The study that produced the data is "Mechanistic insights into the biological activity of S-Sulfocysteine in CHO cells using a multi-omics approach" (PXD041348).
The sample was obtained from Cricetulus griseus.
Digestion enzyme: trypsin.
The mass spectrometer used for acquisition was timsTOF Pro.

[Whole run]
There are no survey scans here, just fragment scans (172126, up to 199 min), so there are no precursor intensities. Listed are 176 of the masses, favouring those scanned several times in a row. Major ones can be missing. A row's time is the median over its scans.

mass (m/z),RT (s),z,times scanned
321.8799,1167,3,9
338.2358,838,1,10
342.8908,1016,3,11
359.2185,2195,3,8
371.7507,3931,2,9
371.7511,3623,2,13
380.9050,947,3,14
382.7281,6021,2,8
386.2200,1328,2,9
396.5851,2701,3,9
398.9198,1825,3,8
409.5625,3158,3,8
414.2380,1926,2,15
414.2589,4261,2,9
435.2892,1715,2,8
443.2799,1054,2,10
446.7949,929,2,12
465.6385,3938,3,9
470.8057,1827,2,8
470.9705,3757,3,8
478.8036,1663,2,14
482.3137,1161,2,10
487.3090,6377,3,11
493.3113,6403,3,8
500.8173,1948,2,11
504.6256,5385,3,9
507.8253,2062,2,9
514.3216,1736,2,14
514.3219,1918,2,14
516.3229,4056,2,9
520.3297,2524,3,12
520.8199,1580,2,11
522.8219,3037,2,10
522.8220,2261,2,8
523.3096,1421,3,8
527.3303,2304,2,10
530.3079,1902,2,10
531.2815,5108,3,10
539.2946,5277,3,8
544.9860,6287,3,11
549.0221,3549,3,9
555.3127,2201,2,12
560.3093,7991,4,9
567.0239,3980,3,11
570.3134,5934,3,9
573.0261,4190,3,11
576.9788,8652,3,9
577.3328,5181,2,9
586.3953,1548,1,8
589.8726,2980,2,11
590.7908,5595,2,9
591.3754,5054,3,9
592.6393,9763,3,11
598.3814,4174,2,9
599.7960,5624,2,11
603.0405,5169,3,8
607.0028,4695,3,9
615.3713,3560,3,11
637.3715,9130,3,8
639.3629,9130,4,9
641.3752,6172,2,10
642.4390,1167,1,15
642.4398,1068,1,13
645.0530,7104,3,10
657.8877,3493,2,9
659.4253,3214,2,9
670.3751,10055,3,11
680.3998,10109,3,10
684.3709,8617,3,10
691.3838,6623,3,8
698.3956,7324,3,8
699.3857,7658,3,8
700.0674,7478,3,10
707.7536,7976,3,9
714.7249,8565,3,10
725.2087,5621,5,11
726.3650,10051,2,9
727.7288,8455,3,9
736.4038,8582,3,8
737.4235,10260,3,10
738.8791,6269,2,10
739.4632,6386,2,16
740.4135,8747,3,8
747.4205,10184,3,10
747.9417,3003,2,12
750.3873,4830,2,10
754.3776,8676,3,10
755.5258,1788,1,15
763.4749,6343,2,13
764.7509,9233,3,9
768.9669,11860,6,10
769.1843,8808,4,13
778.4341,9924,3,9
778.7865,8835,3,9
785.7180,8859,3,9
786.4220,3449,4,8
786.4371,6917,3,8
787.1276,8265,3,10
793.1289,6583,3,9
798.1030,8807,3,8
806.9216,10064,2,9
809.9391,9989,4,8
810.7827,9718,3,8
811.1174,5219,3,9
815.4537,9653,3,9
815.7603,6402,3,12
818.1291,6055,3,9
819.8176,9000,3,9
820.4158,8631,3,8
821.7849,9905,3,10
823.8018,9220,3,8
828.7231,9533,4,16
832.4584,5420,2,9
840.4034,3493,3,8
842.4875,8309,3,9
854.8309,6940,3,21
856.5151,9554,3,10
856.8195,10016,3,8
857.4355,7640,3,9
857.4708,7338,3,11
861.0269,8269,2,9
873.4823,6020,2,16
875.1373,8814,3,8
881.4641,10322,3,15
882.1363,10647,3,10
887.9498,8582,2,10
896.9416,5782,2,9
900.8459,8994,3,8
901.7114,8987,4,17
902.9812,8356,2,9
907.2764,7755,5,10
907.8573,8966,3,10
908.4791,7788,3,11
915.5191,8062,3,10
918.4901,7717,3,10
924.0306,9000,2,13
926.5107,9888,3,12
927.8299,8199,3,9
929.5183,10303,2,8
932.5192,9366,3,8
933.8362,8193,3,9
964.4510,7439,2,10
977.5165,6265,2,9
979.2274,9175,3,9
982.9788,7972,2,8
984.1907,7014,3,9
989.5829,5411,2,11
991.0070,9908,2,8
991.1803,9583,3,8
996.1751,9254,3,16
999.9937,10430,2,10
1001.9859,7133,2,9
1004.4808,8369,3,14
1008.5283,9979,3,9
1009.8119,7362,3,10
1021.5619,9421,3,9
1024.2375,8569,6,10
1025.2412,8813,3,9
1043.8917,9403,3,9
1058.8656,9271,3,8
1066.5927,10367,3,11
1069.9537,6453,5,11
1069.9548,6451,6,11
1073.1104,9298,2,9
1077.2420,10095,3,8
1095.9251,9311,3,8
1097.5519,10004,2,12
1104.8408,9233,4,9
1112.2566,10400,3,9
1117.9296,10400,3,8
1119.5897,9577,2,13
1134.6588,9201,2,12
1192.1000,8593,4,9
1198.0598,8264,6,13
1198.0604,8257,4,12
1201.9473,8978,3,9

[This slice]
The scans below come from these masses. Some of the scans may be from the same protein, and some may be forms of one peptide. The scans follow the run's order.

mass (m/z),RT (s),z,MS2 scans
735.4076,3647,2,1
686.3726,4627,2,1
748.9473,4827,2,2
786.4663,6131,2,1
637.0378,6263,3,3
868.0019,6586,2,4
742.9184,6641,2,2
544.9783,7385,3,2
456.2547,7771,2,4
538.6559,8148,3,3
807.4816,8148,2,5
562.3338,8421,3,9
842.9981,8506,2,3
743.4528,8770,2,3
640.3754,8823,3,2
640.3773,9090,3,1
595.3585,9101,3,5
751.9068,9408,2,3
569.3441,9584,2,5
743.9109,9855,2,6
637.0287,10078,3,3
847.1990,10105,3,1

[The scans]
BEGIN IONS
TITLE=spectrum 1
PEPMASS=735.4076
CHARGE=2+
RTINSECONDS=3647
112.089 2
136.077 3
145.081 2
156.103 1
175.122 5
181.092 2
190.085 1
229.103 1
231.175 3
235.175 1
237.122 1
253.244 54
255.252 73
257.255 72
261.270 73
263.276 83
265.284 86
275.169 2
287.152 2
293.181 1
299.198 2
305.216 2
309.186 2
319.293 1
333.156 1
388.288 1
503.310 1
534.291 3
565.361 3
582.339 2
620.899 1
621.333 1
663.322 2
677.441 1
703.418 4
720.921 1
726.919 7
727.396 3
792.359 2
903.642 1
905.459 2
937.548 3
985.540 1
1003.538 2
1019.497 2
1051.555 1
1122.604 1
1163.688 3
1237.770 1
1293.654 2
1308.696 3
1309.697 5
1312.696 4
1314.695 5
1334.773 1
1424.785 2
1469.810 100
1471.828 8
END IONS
ID: [TMTpro]-NDEELNK[TMTpro]
Match confidence: 90%
From: Histone H4 (I79_012827, G3HPV6)
Interpreted peaks: precursor at 1469.81, b2 at 534.29, y2 at 565.36, b4 at 792.36, b5 at 905.46, intact tag at 305.22, b6 at 1019.50, b3 at 663.32, y6 at 1051.56

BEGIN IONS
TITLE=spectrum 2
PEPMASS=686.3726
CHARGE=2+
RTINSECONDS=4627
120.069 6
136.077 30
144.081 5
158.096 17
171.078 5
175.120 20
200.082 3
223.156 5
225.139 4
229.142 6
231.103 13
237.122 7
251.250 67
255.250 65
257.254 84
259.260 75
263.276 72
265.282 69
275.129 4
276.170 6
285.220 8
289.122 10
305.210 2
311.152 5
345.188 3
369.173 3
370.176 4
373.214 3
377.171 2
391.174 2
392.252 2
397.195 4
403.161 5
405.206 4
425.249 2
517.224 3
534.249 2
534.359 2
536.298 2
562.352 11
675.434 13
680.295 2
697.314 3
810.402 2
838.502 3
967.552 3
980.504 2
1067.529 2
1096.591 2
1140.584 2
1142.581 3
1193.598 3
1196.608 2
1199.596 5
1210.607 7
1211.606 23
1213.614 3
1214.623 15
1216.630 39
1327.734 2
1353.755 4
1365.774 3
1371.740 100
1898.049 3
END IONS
ID: [TMTpro]-SGLIYEETR
Match confidence: 90%
From: Histone H4 (I79_012827, G3HPV6)
Interpreted peaks: precursor at 1371.74, Y immonium at 136.08, y1 at 175.12, b4 at 675.43, b3 at 562.35, y2 at 276.17, y6-NH3++ at 397.20, y3 at 405.21, b6 at 967.55, b5 at 838.50, y5 at 697.31, y4-NH3 at 517.22, b7 at 1096.59, y6 at 810.40, y8 at 980.50, y4 at 534.25, y5-NH3 at 680.30, b1 at 392.25, a3 at 534.36

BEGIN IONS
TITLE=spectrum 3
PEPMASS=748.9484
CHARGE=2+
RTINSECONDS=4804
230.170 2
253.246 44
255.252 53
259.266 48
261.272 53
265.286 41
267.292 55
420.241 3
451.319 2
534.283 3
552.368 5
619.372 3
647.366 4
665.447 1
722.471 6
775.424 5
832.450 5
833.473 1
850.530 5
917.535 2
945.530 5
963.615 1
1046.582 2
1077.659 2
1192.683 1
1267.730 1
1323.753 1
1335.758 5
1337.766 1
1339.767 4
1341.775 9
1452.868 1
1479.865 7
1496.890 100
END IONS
ID: [TMTpro]-DNIQGITK[TMTpro]
Match confidence: 90%
From: Histone H4 (I79_012827, G3HPV6)
Interpreted peaks: precursor at 1496.89, y4 at 722.47, b4 at 775.42, b6 at 945.53, y5 at 850.53, y2 at 552.37, b5 at 832.45, b3 at 647.37, b2 at 534.28, a3 at 619.37, b1 at 420.24, y7 at 1077.66, b7 at 1046.58, y1 at 451.32, a6 at 917.54, y3 at 665.45, y6 at 963.62

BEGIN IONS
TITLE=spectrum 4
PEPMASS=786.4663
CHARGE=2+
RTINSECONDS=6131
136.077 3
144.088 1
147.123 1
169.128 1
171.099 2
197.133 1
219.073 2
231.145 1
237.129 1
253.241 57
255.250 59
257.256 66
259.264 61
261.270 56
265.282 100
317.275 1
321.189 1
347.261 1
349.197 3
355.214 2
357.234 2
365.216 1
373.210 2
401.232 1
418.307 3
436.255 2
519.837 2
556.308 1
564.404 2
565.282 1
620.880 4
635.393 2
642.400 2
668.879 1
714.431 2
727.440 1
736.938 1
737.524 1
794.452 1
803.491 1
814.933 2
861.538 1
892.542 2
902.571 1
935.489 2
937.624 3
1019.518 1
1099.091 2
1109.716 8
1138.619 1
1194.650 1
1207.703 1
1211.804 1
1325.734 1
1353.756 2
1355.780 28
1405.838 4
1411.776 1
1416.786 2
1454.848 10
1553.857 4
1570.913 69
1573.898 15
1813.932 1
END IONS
ID: [TMTpro]-K[TMTpro]TVTAMDVV
Match confidence: 85%
From: Histone H4 (I79_012827, G3HPV6)
Interpreted peaks: b7 at 1355.78, b8 at 1454.85, b5 at 1109.72, b6++ at 620.88, b3 at 937.62, b4++ at 519.84, b1 at 737.52

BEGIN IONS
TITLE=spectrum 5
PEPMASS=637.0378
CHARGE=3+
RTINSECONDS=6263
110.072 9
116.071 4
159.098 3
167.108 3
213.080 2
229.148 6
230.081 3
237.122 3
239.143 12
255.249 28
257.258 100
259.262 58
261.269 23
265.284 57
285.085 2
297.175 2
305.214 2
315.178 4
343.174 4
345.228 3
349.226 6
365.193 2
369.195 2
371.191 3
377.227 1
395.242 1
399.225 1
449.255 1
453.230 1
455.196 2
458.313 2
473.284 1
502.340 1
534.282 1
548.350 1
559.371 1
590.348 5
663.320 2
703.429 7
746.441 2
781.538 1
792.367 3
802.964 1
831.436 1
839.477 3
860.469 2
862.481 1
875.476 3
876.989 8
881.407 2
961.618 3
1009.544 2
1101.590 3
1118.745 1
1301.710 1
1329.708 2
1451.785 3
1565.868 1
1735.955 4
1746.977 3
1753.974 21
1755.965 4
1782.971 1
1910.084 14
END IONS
Relative to scan 1, the neutral mass is about 439.29 Da heavier. The peaks in common include that scan's b2, b3 and b4.
ID: [TMTpro]-NDEELNK[TMTpro]LLGR
Match confidence: 90%
From: Histone H4 (I79_012827, G3HPV6)
Interpreted peaks: b7 at 1451.79, b4 at 792.37, b9++ at 839.48, y3 at 345.23, b3 at 663.32, y4 at 458.31, intact tag at 305.21, y7++ at 559.37, b2 at 534.28

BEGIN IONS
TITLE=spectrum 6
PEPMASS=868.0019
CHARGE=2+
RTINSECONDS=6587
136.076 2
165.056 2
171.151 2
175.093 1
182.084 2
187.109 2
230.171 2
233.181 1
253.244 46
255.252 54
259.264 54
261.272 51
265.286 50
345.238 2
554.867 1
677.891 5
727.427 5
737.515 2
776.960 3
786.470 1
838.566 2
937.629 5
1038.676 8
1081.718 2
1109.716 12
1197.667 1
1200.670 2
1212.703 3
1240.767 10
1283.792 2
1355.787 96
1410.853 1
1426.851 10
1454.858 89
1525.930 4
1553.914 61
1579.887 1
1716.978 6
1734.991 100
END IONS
Relative to scan 4, the neutral mass is about 163.07 Da heavier. The peaks in common include scan 4's b1, b3, b5, b7 and b8.
ID: [TMTpro]-K[TMTpro]TVTAMDVVY
Match confidence: 99%
From: Histone H4 (I79_012827, G3HPV6)
Interpreted peaks: precursor at 1734.99, b7 at 1355.79, b8 at 1454.86, b9 at 1553.91, b5 at 1109.72, a8 at 1426.85, b6 at 1240.77, b4 at 1038.68, b3 at 937.63, a9 at 1525.93, a5 at 1081.72, b1 at 737.52, y1 at 182.08, Y immonium at 136.08, b2 at 838.57

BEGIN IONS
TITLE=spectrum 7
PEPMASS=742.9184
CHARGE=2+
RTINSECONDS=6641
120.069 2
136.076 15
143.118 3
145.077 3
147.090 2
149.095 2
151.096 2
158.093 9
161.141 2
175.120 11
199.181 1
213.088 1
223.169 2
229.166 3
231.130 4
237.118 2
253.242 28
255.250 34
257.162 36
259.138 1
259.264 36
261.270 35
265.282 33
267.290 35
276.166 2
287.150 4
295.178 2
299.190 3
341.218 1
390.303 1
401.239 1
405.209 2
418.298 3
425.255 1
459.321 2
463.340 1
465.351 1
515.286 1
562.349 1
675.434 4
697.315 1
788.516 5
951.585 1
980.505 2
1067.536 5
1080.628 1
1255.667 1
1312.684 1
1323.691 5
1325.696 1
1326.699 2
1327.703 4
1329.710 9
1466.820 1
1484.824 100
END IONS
Against scan 2, this peptide measures about 113.09 Da heavier. Recurring here: that scan's y1, y2, y3, y5 and y8. Moved by the same mass: that scan's b3 to 675.43 (b4 here), b4 to 788.52 (b5 here), b5 to 951.59 (b6 here), b6 to 1080.63 (b7 here).
ID: [TMTpro]-ISGLIYEETR
Match confidence: 90%
From: Histone H4 (I79_012827, G3HPV6)
Interpreted peaks: precursor at 1484.82, Y immonium at 136.08, y1 at 175.12, y1-NH3 at 158.09, y9 at 1067.54, b5 at 788.52, b4 at 675.43, b1 at 418.30, y2 at 276.17, y8 at 980.51, y3 at 405.21, b6 at 951.59, a1 at 390.30, b3 at 562.35, b7 at 1080.63, y2-NH3 at 259.14, y5 at 697.32

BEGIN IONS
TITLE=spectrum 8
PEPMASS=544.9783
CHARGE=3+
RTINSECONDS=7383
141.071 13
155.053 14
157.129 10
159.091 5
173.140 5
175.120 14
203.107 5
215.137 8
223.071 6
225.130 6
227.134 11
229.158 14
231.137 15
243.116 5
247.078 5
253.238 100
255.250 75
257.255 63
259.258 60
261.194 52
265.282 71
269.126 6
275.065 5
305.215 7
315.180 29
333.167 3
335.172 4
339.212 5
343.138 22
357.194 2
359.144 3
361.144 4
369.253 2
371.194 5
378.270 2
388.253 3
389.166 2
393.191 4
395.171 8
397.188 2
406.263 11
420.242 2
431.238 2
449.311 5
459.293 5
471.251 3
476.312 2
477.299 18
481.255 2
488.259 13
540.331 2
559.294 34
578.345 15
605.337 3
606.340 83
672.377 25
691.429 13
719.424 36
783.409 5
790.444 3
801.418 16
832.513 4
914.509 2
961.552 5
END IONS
ID: [TMTpro]-TAEILELAGNAAR
Match confidence: 99%
From: Histone H4 (I79_012827, G3HPV6)
Interpreted peaks: b3 at 606.34, b4 at 719.42, y6 at 559.29, y7 at 672.38, b2 at 477.30, y8 at 801.42, a3 at 578.35, y1 at 175.12, y5 at 488.26, a4 at 691.43, b1 at 406.26, intact tag at 305.22, y8-H2O at 783.41, a2 at 449.31, b6 at 961.55, int ELAG at 371.19, b2-H2O at 459.29, b5 at 832.51, y12-H2O++ at 605.34, y9 at 914.51, a1 at 378.27, y4 at 431.24

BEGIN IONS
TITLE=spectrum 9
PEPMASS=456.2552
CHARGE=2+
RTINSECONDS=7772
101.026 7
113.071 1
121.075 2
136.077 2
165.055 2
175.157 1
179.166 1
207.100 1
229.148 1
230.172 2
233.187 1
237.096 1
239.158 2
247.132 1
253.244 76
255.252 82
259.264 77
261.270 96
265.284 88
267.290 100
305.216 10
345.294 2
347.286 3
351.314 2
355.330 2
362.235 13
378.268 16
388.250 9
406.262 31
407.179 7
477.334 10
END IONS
ID: no peptide assigned

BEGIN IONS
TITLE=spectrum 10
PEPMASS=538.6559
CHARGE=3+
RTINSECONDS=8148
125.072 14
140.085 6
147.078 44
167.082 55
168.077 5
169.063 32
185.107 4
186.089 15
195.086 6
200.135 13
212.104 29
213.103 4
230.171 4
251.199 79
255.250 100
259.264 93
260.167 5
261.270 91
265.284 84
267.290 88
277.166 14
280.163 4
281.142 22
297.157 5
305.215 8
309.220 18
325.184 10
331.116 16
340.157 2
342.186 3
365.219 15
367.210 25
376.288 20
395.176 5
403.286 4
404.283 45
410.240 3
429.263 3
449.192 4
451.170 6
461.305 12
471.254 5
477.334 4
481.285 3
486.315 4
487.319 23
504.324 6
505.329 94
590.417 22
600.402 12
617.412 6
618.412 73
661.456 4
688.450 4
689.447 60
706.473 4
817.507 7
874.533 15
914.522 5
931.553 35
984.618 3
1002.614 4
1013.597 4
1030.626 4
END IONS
ID: [TMTpro]-VTIAQGGVLPNIQ
Match confidence: 99%
From: Histone H4 (I79_012827, G3HPV6)
Interpreted peaks: b2 at 505.33, b3 at 618.41, b4 at 689.45, b1 at 404.28, y1 at 147.08, b7 at 931.55, b2-H2O at 487.32, a3 at 590.42, a1 at 376.29, b6 at 874.53, b3-H2O at 600.40, int LPN at 325.18, intact tag at 305.22, b5 at 817.51, b7-NH3 at 914.52, y4 at 471.25, b8 at 1030.63, b8-NH3 at 1013.60, a4 at 661.46, a2 at 477.33

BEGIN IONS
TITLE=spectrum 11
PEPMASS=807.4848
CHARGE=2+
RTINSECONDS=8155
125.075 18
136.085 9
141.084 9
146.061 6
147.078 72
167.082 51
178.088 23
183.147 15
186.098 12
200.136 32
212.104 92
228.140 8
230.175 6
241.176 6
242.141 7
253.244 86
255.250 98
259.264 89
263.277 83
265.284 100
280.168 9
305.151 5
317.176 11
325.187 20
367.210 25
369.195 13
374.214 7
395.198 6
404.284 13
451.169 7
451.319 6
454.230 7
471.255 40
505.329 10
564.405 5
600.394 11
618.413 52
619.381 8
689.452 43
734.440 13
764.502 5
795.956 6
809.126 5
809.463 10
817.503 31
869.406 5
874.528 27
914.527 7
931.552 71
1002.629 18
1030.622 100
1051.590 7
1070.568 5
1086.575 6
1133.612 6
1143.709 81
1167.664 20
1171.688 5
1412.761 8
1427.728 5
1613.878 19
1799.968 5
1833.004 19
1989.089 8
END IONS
Same neutral mass as scan 10, in a different charge state and at about the same time. Recurring here: that scan's b3, b4, b5, b6, b7, b8, y1 and y4.
ID: [TMTpro]-VTIAQGGVLPNIQ
Match confidence: 99%
From: Histone H4 (I79_012827, G3HPV6)
Interpreted peaks: b8 at 1030.62, b9 at 1143.71, y1 at 147.08, b7 at 931.55, b3 at 618.41, b4 at 689.45, y4 at 471.26, b5 at 817.50, b6 at 874.53, int LPN at 325.19, a8 at 1002.63, b1 at 404.28, b2 at 505.33, y4-NH3 at 454.23, b7-NH3 at 914.53

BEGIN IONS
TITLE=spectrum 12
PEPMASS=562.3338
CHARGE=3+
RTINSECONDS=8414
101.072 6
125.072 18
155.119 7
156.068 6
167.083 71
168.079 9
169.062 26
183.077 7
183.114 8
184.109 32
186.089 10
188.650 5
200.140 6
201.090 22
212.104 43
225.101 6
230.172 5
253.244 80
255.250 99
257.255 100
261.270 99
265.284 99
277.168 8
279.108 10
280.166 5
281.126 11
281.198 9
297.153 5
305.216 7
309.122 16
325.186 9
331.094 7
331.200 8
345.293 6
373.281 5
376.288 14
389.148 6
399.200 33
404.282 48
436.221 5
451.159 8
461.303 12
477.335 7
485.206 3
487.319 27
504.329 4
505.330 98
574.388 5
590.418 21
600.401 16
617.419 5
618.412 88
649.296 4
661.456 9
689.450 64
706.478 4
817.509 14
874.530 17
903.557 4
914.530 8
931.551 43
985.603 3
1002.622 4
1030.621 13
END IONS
Relative to scan 11, the neutral mass is about 71.02 Da heavier. The peaks in common include scan 11's b1, b2, b3, b4, b5, b6, b7 and b8.
ID: [TMTpro]-VTIAQGGVLPNIQA
Match confidence: 99%
From: Histone H4 (I79_012827, G3HPV6)
Interpreted peaks: b2 at 505.33, b3 at 618.41, b4 at 689.45, b1 at 404.28, b7 at 931.55, b2-H2O at 487.32, a3 at 590.42, b6 at 874.53, b3-H2O at 600.40, a1 at 376.29, b5 at 817.51, b8 at 1030.62, a4 at 661.46, int LPN at 325.19, y3 at 331.20, b7-NH3 at 914.53, intact tag at 305.22, a2 at 477.34, Q immonium at 101.07, a8 at 1002.62, a7 at 903.56

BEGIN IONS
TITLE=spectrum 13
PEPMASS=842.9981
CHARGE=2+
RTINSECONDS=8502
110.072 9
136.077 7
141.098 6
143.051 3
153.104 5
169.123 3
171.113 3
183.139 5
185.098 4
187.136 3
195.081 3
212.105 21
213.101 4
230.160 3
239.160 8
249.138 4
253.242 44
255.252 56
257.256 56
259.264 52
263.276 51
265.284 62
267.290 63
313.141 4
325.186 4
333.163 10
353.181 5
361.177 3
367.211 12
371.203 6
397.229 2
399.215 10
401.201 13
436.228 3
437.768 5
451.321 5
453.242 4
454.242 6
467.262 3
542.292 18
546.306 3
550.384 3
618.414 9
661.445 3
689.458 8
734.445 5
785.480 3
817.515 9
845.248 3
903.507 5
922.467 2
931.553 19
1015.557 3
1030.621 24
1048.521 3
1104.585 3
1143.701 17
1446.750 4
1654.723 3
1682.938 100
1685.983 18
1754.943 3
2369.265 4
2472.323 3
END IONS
Same neutral mass as scan 12, at another charge. The peaks in common include scan 12's b3, b4, b5, b7 and b8.
ID: [TMTpro]-VTIAQGGVLPNIQA
Match confidence: 85%
From: Histone H4 (I79_012827, G3HPV6)
Interpreted peaks: b8 at 1030.62, b7 at 931.55, y5 at 542.29, b9 at 1143.70, b5 at 817.52, b3 at 618.41, b4 at 689.46

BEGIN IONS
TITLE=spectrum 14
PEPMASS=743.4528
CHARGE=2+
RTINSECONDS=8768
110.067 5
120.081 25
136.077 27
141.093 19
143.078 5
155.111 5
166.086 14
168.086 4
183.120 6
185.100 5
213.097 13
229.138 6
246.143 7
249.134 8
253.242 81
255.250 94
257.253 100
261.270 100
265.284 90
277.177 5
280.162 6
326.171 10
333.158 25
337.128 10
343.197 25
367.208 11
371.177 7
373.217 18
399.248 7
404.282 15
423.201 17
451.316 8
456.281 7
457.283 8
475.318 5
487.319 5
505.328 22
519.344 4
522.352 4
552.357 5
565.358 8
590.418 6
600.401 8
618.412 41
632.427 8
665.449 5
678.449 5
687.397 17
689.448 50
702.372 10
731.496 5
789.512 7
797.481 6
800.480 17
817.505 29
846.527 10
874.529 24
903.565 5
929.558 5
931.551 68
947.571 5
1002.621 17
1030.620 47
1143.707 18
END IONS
Relative to scan 10, this peptide measures about 128.05 Da lighter. The peaks in common include that scan's b1, b2, b3, b4, b5, b6, b7 and b8. Shifted by that mass: that scan's y4 to 343.20 (y3 here).
ID: [TMTpro]-VTIAQGGVLPNI
Match confidence: 99%
From: Histone H4 (I79_012827, G3HPV6)
Interpreted peaks: b7 at 931.55, b4 at 689.45, b8 at 1030.62, b3 at 618.41, b5 at 817.51, y3 at 343.20, b6 at 874.53, b2 at 505.33, b9 at 1143.71, b5-NH3 at 800.48, a8 at 1002.62, b1 at 404.28, y3-NH3 at 326.17, b3-H2O at 600.40, y4 at 456.28, y2 at 246.14, a5 at 789.51, a3 at 590.42, b2-H2O at 487.32

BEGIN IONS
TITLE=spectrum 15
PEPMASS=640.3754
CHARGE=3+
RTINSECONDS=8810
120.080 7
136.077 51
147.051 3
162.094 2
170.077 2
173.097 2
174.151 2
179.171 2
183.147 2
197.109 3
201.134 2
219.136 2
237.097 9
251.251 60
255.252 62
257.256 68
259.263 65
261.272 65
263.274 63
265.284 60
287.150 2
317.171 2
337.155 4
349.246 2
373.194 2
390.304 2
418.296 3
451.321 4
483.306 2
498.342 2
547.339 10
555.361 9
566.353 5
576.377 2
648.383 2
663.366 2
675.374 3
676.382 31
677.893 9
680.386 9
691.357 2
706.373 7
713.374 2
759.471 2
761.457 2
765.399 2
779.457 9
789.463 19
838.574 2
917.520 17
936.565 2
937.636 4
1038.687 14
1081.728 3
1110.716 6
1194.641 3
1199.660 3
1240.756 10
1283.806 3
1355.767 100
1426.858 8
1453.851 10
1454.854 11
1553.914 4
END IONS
Against scan 6, the neutral mass is about 184.12 Da heavier. The peaks in common include scan 6's b2, b3, b4, b6, b7, b8 and b9.
ID: [TMTpro]-K[TMTpro]TVTAMDVVYAL
Match confidence: 98%
From: Histone H4 (I79_012827, G3HPV6)
Interpreted peaks: b7 at 1355.77, Y immonium at 136.08, b4 at 1038.69, b8 at 1454.85, b6 at 1240.76, b5++ at 555.36, a8 at 1426.86, b3 at 937.64, b9 at 1553.91, b2 at 838.57

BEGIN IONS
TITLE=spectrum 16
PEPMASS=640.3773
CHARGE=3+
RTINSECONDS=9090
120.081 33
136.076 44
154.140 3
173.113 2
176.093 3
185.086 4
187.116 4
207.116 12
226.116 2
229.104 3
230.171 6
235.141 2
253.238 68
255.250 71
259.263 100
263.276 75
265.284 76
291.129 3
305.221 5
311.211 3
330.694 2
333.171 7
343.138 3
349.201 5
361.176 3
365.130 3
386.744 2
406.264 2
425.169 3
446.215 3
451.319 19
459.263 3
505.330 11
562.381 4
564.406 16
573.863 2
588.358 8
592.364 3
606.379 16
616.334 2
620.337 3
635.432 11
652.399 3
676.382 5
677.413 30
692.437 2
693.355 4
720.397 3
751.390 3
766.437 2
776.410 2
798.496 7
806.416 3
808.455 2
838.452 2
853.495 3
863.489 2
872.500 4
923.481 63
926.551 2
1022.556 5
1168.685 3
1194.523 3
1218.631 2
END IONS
ID: [TMTpro]-TVTAMDVVYALK[TMTpro]
Match confidence: 99%
From: Histone H4 (I79_012827, G3HPV6)
Interpreted peaks: b6 at 923.48, Y immonium at 136.08, b4 at 677.41, y1 at 451.32, y2 at 564.41, b3 at 606.38, y3 at 635.43, b2 at 505.33, b3-H2O at 588.36, y4 at 798.50, b7 at 1022.56, b5 at 808.46, b1 at 406.26

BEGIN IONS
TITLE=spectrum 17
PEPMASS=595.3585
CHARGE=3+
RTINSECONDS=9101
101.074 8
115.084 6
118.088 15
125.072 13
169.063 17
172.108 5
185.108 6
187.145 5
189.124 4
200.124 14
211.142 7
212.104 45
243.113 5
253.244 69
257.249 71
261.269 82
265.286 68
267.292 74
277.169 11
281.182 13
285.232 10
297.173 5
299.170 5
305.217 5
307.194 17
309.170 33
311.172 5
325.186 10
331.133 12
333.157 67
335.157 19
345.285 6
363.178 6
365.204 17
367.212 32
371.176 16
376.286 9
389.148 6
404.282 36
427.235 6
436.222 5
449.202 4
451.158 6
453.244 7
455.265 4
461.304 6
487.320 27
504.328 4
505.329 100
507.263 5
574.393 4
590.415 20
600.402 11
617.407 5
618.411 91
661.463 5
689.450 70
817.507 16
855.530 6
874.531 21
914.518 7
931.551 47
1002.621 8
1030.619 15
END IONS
Compared with scan 13, this peptide measures about 99.07 Da heavier. The peaks in common include scan 13's b3, b4, b5, b7 and b8.
ID: [TMTpro]-VTIAQGGVLPNIQAV
Match confidence: 99%
From: Histone H4 (I79_012827, G3HPV6)
Interpreted peaks: b2 at 505.33, b3 at 618.41, b4 at 689.45, b7 at 931.55, b1 at 404.28, b2-H2O at 487.32, b6 at 874.53, a3 at 590.42, b5 at 817.51, b8 at 1030.62, y1 at 118.09, b3-H2O at 600.40, int LPN at 325.19, a1 at 376.29, a8 at 1002.62, int PNIQ at 453.24, b7-NH3 at 914.52, y3-H2O at 299.17, y2 at 189.12

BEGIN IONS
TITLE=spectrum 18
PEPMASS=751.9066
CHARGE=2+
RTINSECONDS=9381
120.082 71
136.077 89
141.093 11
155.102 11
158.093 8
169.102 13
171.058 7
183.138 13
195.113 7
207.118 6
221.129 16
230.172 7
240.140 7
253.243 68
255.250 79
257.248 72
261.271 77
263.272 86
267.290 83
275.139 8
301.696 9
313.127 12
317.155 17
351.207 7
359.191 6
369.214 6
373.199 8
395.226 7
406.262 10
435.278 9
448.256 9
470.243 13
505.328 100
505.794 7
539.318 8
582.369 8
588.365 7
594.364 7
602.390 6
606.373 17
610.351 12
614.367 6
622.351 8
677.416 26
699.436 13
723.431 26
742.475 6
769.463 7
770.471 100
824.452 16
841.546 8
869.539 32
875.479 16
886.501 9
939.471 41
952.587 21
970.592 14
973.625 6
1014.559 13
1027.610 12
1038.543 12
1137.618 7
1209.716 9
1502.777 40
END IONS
Relative to scan 15, the neutral mass is about 416.31 Da lighter. Shifted by that mass: scan 15's b6 to 824.45 (b5 here), b7 to 939.47 (b6 here), b8 to 1038.54 (b7 here), b9 to 1137.62 (b8 here).
ID: [TMTpro]-TVTAM[Oxidation]DVVYAL
Match confidence: 99%
From: Histone H4 (I79_012827, G3HPV6)
Interpreted peaks: b2 at 505.33, Y immonium at 136.08, b6 at 939.47, b4 at 677.42, b3 at 606.37, b6-CH4SO at 875.48, b5 at 824.45, b7 at 1038.54, b1 at 406.26, b8 at 1137.62, b3-H2O at 588.37

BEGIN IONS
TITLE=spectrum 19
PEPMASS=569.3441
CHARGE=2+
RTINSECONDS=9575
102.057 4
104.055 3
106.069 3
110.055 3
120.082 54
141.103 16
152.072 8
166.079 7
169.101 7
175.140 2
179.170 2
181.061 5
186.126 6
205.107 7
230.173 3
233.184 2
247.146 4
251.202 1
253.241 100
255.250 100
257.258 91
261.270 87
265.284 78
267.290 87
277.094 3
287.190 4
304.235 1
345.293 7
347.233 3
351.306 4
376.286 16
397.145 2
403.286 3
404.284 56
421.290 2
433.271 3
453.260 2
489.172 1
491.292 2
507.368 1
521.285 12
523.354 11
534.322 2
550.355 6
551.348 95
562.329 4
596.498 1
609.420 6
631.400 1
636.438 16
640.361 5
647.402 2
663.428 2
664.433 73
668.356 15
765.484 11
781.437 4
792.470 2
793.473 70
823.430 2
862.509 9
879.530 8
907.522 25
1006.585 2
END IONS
ID: [TMTpro]-VFLENVI
Match confidence: 95%
From: Histone H4 (I79_012827, G3HPV6)
Interpreted peaks: b2 at 551.35, b3 at 664.43, b4 at 793.47, b1 at 404.28, F immonium at 120.08, b5 at 907.52, a3 at 636.44, a1 at 376.29, a2 at 523.35, a4 at 765.48, b6 at 1006.59

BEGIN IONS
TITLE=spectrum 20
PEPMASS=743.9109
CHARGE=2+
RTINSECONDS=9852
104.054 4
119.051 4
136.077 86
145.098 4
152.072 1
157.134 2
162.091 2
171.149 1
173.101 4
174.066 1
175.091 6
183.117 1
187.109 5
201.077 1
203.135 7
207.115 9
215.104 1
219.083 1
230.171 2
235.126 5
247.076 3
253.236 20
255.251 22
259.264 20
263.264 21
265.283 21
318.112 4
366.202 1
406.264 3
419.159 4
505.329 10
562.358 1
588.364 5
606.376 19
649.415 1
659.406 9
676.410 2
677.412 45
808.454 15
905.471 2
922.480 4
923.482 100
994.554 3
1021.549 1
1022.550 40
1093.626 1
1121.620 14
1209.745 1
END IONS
Against scan 18, this peptide measures about 15.99 Da lighter. Recurring here: that scan's b1, b2, b3 and b4. Moved by the same mass: scan 18's b5 to 808.45, b6 to 923.48, b7 to 1022.55, b8 to 1121.62.
ID: [TMTpro]-TVTAMDVVYAL
Match confidence: 99%
From: Histone H4 (I79_012827, G3HPV6)
Interpreted peaks: b6 at 923.48, Y immonium at 136.08, b4 at 677.41, b7 at 1022.55, b3 at 606.38, b5 at 808.45, b8 at 1121.62, b2 at 505.33, b4-H2O at 659.41, b3-H2O at 588.36, int DV-CO at 187.11, int AMD at 318.11, M immonium at 104.05, int TAMD at 419.16, b1 at 406.26, a7 at 994.55, int MD at 247.08, b6-H2O at 905.47, a8 at 1093.63, y3 at 366.20, a4 at 649.42, int DV at 215.10

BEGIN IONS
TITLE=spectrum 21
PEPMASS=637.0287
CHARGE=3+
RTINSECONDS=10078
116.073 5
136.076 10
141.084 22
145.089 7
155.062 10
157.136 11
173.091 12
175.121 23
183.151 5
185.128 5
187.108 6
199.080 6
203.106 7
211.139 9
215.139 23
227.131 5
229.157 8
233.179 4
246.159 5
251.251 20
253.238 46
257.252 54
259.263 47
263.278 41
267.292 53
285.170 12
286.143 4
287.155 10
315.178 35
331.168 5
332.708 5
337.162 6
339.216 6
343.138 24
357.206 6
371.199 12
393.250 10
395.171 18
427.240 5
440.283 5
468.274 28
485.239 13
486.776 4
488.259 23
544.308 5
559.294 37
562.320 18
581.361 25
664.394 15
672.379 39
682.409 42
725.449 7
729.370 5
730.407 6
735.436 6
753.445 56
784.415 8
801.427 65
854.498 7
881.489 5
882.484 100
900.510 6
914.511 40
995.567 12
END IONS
Relative to scan 8, this peptide measures about 276.15 Da heavier. Shared peaks include scan 8's y1, y5, y6, y7, y8 and y9. Shifted by that mass: that scan's b1 to 682.41 (b3 here), b2 to 753.45 (b4 here), b3 to 882.48 (b5 here), b4 to 995.57 (b6 here).
ID: [TMTpro]-YLTAEILELAGNAAR
Match confidence: 99%
From: Histone H4 (I79_012827, G3HPV6)
Interpreted peaks: b5 at 882.48, y8 at 801.43, b4 at 753.45, b3 at 682.41, y9 at 914.51, y7 at 672.38, y6 at 559.29, b1 at 468.27, b2 at 581.36, y5 at 488.26, int LT at 215.14, y1 at 175.12, b3-H2O at 664.39, int TA at 173.09, b6 at 995.57, Y immonium at 136.08, a5 at 854.50, a4 at 725.45, b4-H2O at 735.44, a1 at 440.28, int LA at 185.13, y2 at 246.16

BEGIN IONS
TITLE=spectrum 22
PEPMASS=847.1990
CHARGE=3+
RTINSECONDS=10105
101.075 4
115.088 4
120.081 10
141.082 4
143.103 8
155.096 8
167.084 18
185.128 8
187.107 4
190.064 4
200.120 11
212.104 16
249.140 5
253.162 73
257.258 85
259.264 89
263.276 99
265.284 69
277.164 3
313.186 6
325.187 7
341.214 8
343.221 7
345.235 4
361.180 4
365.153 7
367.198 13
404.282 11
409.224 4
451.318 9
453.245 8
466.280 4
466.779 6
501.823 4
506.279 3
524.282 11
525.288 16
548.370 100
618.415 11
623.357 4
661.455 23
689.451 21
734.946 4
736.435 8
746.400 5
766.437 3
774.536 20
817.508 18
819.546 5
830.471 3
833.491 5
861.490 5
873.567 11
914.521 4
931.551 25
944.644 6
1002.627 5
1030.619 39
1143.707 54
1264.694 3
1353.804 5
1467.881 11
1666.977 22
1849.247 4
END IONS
Compared with scan 17, the neutral mass is about 755.52 Da heavier. Shared peaks include that scan's b1, b3, b4, b5, b7 and b8. Shifted by that mass: that scan's y2 to 944.64 (y6 here).
ID: [TMTpro]-VTIAQGGVLPNIQAVLLPK[TMTpro]
Match confidence: 99%
From: Histone H4 (I79_012827, G3HPV6)
Interpreted peaks: y2 at 548.37, b9 at 1143.71, b8 at 1030.62, b7 at 931.55, y3 at 661.46, b14 at 1666.98, b4 at 689.45, y4 at 774.54, b5 at 817.51, int PNIQA at 524.28, b3 at 618.42, b12 at 1467.88, b1 at 404.28, y1 at 451.32, int PNIQ at 453.25, int LPN at 325.19, int IAQ at 313.19, y6 at 944.64, a8 at 1002.63, b7-NH3 at 914.52

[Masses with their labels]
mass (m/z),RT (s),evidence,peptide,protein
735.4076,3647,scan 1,[TMTpro]-NDEELNK[TMTpro],Histone H4 (G3HPV6)
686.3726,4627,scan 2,[TMTpro]-SGLIYEETR,Histone H4 (G3HPV6)
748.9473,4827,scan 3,[TMTpro]-DNIQGITK[TMTpro],Histone H4 (G3HPV6)
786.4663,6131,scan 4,[TMTpro]-K[TMTpro]TVTAMDVV,Histone H4 (G3HPV6)
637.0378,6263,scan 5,[TMTpro]-NDEELNK[TMTpro]LLGR,Histone H4 (G3HPV6)
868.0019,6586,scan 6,[TMTpro]-K[TMTpro]TVTAMDVVY,Histone H4 (G3HPV6)
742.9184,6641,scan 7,[TMTpro]-ISGLIYEETR,Histone H4 (G3HPV6)
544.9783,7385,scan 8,[TMTpro]-TAEILELAGNAAR,Histone H4 (G3HPV6)
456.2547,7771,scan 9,unknown,-
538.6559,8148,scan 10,[TMTpro]-VTIAQGGVLPNIQ,Histone H4 (G3HPV6)
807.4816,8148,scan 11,[TMTpro]-VTIAQGGVLPNIQ,Histone H4 (G3HPV6)
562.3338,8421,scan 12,[TMTpro]-VTIAQGGVLPNIQA,Histone H4 (G3HPV6)
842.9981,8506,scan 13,[TMTpro]-VTIAQGGVLPNIQA,Histone H4 (G3HPV6)
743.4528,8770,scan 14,[TMTpro]-VTIAQGGVLPNI,Histone H4 (G3HPV6)
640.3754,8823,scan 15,[TMTpro]-K[TMTpro]TVTAMDVVYAL,Histone H4 (G3HPV6)
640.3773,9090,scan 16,[TMTpro]-TVTAMDVVYALK[TMTpro],Histone H4 (G3HPV6)
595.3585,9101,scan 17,[TMTpro]-VTIAQGGVLPNIQAV,Histone H4 (G3HPV6)
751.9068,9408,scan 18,[TMTpro]-TVTAM[Oxidation]DVVYAL,Histone H4 (G3HPV6)
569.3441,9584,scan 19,[TMTpro]-VFLENVI,Histone H4 (G3HPV6)
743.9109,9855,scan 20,[TMTpro]-TVTAMDVVYAL,Histone H4 (G3HPV6)
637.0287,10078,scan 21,[TMTpro]-YLTAEILELAGNAAR,Histone H4 (G3HPV6)
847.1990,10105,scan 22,[TMTpro]-VTIAQGGVLPNIQAVLLPK[TMTpro],Histone H4 (G3HPV6)

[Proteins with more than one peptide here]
- Scans 1, 2, 3, 4, 5, 6, 7, 8, 10, 11, 12, 13, 14, 15, 16, 17, 18, 19, 20, 21 and 22: 18 peptides of Histone H4 (I79_012827, G3HPV6). These scans cover residues 58-72, 90-119, 184-191, 206-215, 220-226 and 239-251 of its 262 residues.